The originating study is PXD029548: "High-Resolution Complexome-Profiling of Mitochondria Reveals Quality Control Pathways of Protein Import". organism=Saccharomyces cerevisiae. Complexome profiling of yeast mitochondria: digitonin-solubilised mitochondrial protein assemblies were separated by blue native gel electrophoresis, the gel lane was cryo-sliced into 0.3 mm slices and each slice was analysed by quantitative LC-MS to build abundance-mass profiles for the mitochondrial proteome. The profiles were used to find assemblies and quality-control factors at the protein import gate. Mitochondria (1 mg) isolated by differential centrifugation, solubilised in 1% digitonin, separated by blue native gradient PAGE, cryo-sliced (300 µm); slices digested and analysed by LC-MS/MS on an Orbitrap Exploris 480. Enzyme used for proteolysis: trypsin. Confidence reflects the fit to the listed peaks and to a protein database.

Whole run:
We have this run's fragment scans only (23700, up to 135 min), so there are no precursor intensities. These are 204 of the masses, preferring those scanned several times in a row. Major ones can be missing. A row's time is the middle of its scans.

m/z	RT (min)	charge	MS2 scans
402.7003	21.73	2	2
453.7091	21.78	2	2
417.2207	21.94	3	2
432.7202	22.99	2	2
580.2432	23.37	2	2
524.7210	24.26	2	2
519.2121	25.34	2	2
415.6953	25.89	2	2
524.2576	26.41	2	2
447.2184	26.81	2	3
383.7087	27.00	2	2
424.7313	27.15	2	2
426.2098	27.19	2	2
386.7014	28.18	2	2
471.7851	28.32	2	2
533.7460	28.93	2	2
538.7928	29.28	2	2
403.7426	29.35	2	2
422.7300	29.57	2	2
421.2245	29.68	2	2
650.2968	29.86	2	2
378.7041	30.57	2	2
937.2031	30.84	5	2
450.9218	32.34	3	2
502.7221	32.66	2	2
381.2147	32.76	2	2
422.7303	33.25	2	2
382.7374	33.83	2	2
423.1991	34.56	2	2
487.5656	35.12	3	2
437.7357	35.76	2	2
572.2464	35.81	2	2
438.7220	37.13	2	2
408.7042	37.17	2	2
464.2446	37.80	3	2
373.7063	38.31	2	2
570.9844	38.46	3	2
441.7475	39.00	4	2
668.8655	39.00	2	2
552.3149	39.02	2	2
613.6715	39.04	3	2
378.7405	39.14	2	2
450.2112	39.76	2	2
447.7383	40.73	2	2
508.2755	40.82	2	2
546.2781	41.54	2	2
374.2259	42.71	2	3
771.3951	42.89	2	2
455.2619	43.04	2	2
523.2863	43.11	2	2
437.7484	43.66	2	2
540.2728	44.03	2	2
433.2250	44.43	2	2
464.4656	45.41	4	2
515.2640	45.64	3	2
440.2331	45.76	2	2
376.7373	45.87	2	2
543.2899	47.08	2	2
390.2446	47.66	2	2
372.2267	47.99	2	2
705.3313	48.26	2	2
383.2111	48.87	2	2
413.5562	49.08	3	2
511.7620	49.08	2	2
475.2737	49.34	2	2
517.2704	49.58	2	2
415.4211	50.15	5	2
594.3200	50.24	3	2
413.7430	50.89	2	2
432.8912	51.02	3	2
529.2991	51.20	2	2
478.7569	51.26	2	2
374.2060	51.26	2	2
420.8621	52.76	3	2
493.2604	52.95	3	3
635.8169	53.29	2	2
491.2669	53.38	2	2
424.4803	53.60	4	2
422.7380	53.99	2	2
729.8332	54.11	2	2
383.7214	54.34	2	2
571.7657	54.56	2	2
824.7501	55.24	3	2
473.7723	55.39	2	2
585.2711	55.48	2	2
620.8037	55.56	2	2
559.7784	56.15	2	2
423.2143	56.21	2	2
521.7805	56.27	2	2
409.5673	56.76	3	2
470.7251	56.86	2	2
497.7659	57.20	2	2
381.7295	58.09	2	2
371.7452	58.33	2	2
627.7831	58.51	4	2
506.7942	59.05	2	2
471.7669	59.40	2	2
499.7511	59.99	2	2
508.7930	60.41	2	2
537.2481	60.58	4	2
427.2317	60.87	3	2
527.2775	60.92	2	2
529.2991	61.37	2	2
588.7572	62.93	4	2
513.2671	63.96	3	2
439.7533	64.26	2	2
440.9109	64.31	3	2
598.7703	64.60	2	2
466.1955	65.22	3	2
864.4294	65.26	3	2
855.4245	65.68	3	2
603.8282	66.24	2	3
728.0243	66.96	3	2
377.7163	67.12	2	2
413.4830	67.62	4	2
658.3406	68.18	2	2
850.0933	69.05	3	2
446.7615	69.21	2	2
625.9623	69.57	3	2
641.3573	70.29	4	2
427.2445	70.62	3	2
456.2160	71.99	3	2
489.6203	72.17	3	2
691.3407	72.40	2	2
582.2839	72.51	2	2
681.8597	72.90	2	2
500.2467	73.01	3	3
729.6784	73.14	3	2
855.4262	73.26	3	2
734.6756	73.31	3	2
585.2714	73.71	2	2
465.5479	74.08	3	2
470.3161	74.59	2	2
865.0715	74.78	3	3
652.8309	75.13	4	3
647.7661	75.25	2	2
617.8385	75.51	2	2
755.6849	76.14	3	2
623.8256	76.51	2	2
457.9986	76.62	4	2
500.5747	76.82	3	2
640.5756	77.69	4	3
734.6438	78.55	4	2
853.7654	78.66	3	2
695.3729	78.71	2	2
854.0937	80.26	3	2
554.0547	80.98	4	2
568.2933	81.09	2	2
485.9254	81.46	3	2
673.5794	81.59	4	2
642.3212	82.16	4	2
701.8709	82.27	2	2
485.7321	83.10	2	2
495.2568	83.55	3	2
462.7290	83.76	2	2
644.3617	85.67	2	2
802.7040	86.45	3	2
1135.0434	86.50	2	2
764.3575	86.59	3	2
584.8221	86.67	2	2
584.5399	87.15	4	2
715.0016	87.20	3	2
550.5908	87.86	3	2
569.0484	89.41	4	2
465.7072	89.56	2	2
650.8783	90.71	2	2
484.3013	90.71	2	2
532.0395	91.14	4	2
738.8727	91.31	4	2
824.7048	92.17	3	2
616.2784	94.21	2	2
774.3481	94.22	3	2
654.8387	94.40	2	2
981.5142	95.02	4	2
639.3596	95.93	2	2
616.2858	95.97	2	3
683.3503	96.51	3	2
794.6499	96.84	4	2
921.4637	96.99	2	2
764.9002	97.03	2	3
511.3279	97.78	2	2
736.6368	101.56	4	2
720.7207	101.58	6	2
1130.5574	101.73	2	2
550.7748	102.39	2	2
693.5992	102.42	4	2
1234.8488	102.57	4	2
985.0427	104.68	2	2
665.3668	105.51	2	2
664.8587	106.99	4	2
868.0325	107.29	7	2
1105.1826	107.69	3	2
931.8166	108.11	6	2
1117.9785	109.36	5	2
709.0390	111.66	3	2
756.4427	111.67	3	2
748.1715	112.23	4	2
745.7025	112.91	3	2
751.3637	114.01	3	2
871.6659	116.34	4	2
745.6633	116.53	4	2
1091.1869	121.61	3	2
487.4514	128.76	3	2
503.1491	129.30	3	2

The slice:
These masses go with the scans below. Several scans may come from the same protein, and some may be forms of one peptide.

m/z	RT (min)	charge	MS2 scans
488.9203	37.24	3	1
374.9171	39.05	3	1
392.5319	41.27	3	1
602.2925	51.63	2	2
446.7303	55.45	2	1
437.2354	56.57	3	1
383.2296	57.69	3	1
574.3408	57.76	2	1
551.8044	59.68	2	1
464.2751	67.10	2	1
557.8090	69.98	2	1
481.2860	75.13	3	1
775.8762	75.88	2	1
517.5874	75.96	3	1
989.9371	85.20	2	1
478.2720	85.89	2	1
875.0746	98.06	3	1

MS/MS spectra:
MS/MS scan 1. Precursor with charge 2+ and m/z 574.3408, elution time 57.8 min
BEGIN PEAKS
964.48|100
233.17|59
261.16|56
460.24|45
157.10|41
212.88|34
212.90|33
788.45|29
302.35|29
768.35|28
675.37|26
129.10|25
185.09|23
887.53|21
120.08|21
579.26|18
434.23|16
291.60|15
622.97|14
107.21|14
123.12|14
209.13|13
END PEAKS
Labelled peaks: 120.08: imm(F); 129.10: y1-H2O; 233.17: a2; 261.16: b2; 460.24: y4; 675.37: y6; 788.45: y7; 887.53: y8
Likeliest peptide: LFVLSKPESK - 0.90
Protein: ATP-dependent permease MDL1, mitochondrial (MDL1, P33310)

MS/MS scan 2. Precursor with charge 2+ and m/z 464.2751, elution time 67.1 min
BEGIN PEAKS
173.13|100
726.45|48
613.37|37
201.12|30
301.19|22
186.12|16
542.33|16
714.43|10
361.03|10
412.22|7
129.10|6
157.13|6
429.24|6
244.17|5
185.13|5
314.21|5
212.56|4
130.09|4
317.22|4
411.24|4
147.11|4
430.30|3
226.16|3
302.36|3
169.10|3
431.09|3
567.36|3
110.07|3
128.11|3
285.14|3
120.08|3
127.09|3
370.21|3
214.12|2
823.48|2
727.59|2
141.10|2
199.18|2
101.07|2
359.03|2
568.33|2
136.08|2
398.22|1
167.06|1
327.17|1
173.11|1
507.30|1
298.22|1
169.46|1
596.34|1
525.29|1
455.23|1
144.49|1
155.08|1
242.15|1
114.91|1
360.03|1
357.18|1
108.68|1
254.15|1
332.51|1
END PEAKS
Labelled peaks: 110.07: imm(H); 120.08: imm(F); 129.10: y1-H2O; 130.09: y1-NH3; 147.11: y1; 186.12: a2; 214.12: b2; 317.22: y3; 430.30: y4; 567.36: y5; 714.43: y6
Likeliest peptide: NVFHIGLK - 0.90
Protein: ATP-dependent permease MDL1, mitochondrial (MDL1, P33310)

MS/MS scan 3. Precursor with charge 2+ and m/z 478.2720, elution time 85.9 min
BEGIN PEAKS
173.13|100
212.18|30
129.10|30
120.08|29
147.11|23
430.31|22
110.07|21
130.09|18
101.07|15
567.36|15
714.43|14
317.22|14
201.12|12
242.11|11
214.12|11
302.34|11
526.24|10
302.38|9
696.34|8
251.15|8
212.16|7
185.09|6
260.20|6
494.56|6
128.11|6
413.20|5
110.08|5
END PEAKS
Relative to scan 2, this peptide measures about 27.99 Da heavier. Recurring here: that scan's y1, y3, y4, y5 and y6. Shifted by that mass: that scan's b2 to 242.11.
Labelled peaks: 110.07: imm(H); 120.08: imm(F); 129.10: y1-H2O; 130.09: y1-NH3; 147.11: y1; 214.12: a2; 242.11: b2; 251.15: int. HI; 260.20: y2; 317.22: y3; 430.31: y4; 526.24: b4; 567.36: y5; 696.34: b6; 714.43: y6
Likeliest peptide: (fo)-NVFHIGLK - 0.85
Protein: ATP-dependent permease MDL1, mitochondrial (MDL1, P33310)

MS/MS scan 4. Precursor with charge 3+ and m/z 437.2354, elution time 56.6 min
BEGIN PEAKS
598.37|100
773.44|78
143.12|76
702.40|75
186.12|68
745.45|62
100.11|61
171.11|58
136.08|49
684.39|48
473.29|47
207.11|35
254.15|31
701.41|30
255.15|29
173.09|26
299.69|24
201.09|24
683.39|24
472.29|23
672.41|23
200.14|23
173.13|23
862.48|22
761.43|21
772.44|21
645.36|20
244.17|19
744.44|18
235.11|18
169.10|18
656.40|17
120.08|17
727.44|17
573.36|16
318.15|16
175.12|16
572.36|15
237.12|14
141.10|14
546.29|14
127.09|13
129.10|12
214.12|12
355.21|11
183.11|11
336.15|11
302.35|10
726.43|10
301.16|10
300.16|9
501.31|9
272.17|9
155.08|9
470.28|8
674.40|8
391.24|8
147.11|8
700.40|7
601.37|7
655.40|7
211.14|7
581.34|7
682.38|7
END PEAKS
Labelled peaks: 120.08: imm(F); 129.10: y1-H2O; 136.08: imm(Y); 147.11: y1; 186.12: a2; 214.12: b2; 244.17: y2; 299.69: y5++; 318.15: int. SFT-H2O; 336.15: int. SFT; 355.21: int. PTR; 501.31: y4; 581.34: y5-NH3; 598.37: y5; 761.43: y6; 862.48: y7
Likeliest peptide: NVSFTYPTRPK - 0.99
Protein: ATP-dependent permease MDL1, mitochondrial (MDL1, P33310)

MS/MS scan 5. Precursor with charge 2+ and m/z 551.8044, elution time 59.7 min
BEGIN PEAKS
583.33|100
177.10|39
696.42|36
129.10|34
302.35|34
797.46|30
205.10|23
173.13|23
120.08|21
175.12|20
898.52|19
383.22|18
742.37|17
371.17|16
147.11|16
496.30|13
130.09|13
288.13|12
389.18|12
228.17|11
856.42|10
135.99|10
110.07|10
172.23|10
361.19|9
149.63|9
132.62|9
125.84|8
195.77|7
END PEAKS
Labelled peaks: 110.07: imm(H); 120.08: imm(F); 175.12: y1; 177.10: a2; 205.10: b2; 288.13: b3-H2O; 383.22: y3; 389.18: b4-H2O; 496.30: y4; 583.33: y5; 696.42: y6; 797.46: y7; 898.52: y8
Likeliest peptide: GFTTISIAHR - 0.99
Protein: ATP-dependent permease MDL1, mitochondrial (MDL1, P33310)

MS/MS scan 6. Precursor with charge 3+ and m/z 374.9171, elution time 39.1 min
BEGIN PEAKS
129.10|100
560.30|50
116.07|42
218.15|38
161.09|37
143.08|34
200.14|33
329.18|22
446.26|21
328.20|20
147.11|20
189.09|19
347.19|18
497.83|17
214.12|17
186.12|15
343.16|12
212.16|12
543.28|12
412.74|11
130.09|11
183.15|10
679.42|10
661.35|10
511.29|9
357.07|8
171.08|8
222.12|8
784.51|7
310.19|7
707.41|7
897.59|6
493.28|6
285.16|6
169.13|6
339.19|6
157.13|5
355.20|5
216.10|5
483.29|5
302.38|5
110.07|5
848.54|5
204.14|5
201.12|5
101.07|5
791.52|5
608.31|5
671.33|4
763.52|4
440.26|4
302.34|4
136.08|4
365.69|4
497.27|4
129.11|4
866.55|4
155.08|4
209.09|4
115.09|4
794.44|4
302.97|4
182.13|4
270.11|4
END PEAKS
Labelled peaks: 129.10: y1-H2O; 129.11: imm(R); 130.09: y1-NH3; 147.11: y1; 186.12: y2-H2O; 201.12: y4-NH3++; 204.14: y2; 218.15: b4-NH3++; 497.83: y9++; 784.51: y7; 897.59: y8
Likeliest peptide: KPLIRPTIGK - 0.90
Protein: ATP-dependent permease MDL1, mitochondrial (MDL1, P33310)

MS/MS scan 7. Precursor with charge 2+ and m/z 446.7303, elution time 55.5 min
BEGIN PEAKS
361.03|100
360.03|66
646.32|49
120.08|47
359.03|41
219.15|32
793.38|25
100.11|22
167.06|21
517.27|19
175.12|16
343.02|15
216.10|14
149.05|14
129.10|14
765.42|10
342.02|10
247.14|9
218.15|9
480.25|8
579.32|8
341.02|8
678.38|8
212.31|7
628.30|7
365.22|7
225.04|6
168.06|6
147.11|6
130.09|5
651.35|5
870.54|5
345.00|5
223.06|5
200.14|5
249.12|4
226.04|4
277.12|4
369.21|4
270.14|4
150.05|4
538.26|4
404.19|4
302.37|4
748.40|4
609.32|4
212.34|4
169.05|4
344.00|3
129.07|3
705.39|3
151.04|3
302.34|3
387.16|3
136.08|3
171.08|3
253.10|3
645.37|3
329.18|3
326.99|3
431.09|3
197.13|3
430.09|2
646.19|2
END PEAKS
Labelled peaks: 120.08: imm(F); 175.12: y1; 219.15: a2; 247.14: b2; 387.16: y3-NH3; 404.19: y3; 517.27: y4; 628.30: y5-H2O; 646.32: y5; 793.38: y6
Likeliest peptide: VFELNDR - 0.98
Protein: ATP-dependent permease MDL1, mitochondrial (MDL1, P33310)

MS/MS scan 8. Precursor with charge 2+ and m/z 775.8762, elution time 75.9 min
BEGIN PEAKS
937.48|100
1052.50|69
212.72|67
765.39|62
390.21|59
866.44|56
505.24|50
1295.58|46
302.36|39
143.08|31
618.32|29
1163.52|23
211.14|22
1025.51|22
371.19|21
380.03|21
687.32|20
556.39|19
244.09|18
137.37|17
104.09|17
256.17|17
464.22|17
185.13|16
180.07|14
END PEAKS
Labelled peaks: 143.08: b2; 185.13: int. AL; 244.09: int. DQ; 256.17: b3; 371.19: b4; 390.21: y3; 505.24: y4; 618.32: y5; 765.39: y6; 866.44: y7; 937.48: y8; 1052.50: y9; 1163.52: y10-NH3; 1295.58: y11
Likeliest peptide: AALDQDATFLDTNR - 0.99
Protein: ATP-dependent permease MDL1, mitochondrial (MDL1, P33310)

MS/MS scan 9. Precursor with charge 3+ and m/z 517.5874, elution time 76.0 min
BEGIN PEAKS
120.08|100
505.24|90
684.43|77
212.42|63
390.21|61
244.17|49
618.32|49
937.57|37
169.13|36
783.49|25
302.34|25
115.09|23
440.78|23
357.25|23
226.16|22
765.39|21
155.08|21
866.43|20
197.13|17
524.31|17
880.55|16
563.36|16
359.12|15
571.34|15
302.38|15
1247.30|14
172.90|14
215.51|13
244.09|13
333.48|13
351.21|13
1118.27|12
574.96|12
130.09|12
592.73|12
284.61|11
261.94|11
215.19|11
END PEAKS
Same neutral mass as scan 8, at another charge and at about the same time. The peaks in common include that scan's y3, y4, y5, y6 and y7.
Labelled peaks: 115.09: a2; 120.08: imm(F); 359.12: int. DQD; 390.21: y3; 505.24: y4; 618.32: y5; 765.39: y6; 866.43: y7
Likeliest peptide: AALDQDATFLDTNR - 0.90
Protein: ATP-dependent permease MDL1, mitochondrial (MDL1, P33310)

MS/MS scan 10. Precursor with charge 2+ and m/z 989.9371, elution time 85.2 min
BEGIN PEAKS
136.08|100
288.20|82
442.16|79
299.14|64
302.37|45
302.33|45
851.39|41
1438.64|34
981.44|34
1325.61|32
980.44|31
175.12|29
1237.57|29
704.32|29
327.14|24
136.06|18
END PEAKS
Labelled peaks: 136.08: imm(Y); 175.12: y1; 288.20: y2; 299.14: a2; 327.14: b2; 442.16: b3; 704.32: y6; 851.39: y7; 980.44: y8; 981.44: p-NH3++; 1237.57: y11; 1438.64: y13
Likeliest peptide: YYDVNSGSIEFGDEDIR - 0.99
Protein: ATP-dependent permease MDL1, mitochondrial (MDL1, P33310)

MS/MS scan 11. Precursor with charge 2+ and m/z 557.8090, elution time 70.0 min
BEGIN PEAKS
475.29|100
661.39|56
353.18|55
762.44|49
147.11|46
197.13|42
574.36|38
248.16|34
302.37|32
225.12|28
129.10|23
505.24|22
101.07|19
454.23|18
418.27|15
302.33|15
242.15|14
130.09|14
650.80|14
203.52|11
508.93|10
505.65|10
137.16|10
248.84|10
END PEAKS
Labelled peaks: 101.07: imm(Q); 129.10: y1-H2O; 130.09: y1-NH3; 147.11: y1; 197.13: a2; 225.12: b2; 242.15: int. LQ; 248.16: y2; 353.18: b3; 418.27: y4; 454.23: b4; 475.29: y5; 574.36: y6; 661.39: y7; 762.44: y8
Likeliest peptide: (pyro)-QLQTSVGGLTK - 0.99
Protein: ATP-dependent permease MDL1, mitochondrial (MDL1, P33310)

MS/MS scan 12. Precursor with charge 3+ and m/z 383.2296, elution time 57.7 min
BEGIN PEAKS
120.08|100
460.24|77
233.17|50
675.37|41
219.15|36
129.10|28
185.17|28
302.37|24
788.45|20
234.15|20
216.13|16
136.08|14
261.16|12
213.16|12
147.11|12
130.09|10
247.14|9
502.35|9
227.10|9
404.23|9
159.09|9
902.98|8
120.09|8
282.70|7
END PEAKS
Same neutral mass as scan 1, at another charge and at about the same time. The peaks in common include scan 1's b2, y4, y6 and y7.
Labelled peaks: 120.08: imm(F); 129.10: y1-H2O; 130.09: y1-NH3; 147.11: y1; 185.17: int. VL-CO; 213.16: int. VL; 216.13: y2-H2O; 219.15: int. FV-CO; 227.10: int. PE; 233.17: a2; 234.15: y2; 247.14: int. FV; 261.16: b2; 460.24: y4; 675.37: y6; 788.45: y7
Likeliest peptide: LFVLSKPESK - 0.99
Protein: ATP-dependent permease MDL1, mitochondrial (MDL1, P33310)

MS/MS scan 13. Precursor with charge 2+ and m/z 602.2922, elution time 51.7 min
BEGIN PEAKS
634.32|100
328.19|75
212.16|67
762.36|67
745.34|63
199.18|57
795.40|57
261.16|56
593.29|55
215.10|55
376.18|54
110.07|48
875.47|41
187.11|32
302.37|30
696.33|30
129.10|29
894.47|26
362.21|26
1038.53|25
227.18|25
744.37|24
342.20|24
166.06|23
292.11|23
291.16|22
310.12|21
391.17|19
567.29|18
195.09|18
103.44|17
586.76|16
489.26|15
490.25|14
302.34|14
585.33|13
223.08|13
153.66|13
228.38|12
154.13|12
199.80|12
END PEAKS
Labelled peaks: 110.07: imm(H); 166.06: b1; 195.09: a2; 223.08: b2; 292.11: b3-H2O; 310.12: b3; 328.19: int. VVE; 391.17: b4-H2O; 490.25: b5-H2O; 567.29: y5; 593.29: p-H2O++; 696.33: y6; 795.40: y7; 894.47: y8; 1038.53: y10
Likeliest peptide: (fo)-HGSVVETGSFR - 0.85
Protein: ATP-dependent permease MDL1, mitochondrial (MDL1, P33310)

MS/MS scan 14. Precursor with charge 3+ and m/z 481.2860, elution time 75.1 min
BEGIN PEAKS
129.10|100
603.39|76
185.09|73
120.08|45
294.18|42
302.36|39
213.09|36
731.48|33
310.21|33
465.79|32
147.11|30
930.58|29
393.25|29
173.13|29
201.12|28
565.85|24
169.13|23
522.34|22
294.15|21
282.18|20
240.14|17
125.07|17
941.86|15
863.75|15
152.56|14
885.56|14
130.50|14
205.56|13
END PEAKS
Labelled peaks: 120.08: imm(F); 129.10: y1-H2O; 147.11: y1; 173.13: int. SL-CO; 185.09: a2; 201.12: int. SL; 213.09: b2; 294.15: b3-H2O; 294.18: y2; 310.21: int. PIV; 393.25: y3; 465.79: y8++; 522.34: y9++; 565.85: y10++; 603.39: y5; 731.48: y6; 930.58: y8
Likeliest peptide: DPVSLAQKPIVFK - 0.99
Protein: ATP-dependent permease MDL1, mitochondrial (MDL1, P33310)

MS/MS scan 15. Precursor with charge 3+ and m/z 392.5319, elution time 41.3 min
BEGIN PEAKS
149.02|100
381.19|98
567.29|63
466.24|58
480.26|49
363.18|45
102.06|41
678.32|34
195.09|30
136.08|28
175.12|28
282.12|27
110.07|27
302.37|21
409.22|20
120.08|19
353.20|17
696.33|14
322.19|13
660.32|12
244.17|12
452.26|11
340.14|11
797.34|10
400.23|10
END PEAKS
Relative to scan 13, the neutral mass is about 28.00 Da lighter. Shared peaks include scan 13's y5 and y6. Shifted by that mass: that scan's b2 to 195.09, b3 to 282.12.
Labelled peaks: 102.06: imm(E); 110.07: imm(H); 120.08: imm(F); 175.12: y1; 195.09: b2; 282.12: b3; 322.19: y2; 353.20: a4; 363.18: b4-H2O; 381.19: b4; 409.22: y3; 466.24: y4; 480.26: b5; 567.29: y5; 678.32: y6-H2O; 696.33: y6
Likeliest peptide: HGSVVETGSFR - 0.99
Protein: ATP-dependent permease MDL1, mitochondrial (MDL1, P33310)

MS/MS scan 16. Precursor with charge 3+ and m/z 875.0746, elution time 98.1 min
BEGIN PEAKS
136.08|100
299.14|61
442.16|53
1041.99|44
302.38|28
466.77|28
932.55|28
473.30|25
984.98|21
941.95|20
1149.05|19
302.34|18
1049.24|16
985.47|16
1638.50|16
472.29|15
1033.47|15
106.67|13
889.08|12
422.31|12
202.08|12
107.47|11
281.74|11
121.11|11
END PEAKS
Labelled peaks: 136.08: imm(Y); 202.08: int. NS; 299.14: a2; 442.16: b3; 466.77: y7++; 932.55: y7; 984.98: y17++; 1033.47: y18-NH3++; 1041.99: y18++; 1149.05: y20++
Likeliest peptide: YYDVNSGSIEFGDEDIRNFNLR - 0.60
Protein: ATP-dependent permease MDL1, mitochondrial (MDL1, P33310), if the peptide is right

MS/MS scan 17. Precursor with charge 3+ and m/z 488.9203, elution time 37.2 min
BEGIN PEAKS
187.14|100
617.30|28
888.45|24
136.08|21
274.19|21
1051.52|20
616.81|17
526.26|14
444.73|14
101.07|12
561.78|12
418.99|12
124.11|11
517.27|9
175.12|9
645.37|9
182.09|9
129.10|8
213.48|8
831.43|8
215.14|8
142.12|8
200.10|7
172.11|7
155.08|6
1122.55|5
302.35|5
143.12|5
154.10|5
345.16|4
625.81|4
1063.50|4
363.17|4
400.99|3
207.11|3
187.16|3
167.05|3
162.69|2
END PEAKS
Labelled peaks: 101.07: imm(Q); 136.08: imm(Y); 172.11: int. QA-CO; 175.12: y1; 187.14: a2; 200.10: int. QA; 215.14: b2; 274.19: y2; 363.17: int. QAY; 444.73: y8++; 517.27: y4; 526.26: y9++; 561.78: y10++; 616.81: y11-H2O++; 617.30: b6-NH3; 625.81: y11++; 645.37: y5; 831.43: y7; 888.45: y8; 1051.52: y9; 1122.55: y10
Likeliest peptide: TIQAYGGEKNEVR - 0.99
Protein: ATP-dependent permease MDL1, mitochondrial (MDL1, P33310)

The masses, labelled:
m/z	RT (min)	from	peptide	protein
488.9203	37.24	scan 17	TIQAYGGEKNEVR	MDL1
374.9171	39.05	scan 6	KPLIRPTIGK	MDL1
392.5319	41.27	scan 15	HGSVVETGSFR	MDL1
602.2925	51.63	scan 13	(fo)-HGSVVETGSFR	MDL1
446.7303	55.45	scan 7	VFELNDR	MDL1
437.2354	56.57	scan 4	NVSFTYPTRPK	MDL1
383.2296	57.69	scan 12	LFVLSKPESK	MDL1
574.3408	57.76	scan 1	LFVLSKPESK	MDL1
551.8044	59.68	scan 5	GFTTISIAHR	MDL1
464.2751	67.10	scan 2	NVFHIGLK	MDL1
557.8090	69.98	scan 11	(pyro)-QLQTSVGGLTK	MDL1
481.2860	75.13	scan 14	DPVSLAQKPIVFK	MDL1
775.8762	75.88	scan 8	AALDQDATFLDTNR	MDL1
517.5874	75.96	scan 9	AALDQDATFLDTNR	MDL1
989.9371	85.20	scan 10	YYDVNSGSIEFGDEDIR	MDL1
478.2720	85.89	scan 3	(fo)-NVFHIGLK	MDL1
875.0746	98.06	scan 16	YYDVNSGSIEFGDEDIRNFNLR (uncertain)	MDL1, if the peptide is right

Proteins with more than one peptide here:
- Scans 1, 2, 3, 4, 5, 6, 7, 8, 9, 10, 11, 12, 13, 14, 15 and 17: 12 peptides of ATP-dependent permease MDL1, mitochondrial (MDL1, P33310). These scans cover residues 92-101, 195-208, 283-293, 304-316, 324-331, 406-446, 483-499, 623-632 and 648-658 of its 695 residues. Scan 16 may belong here too.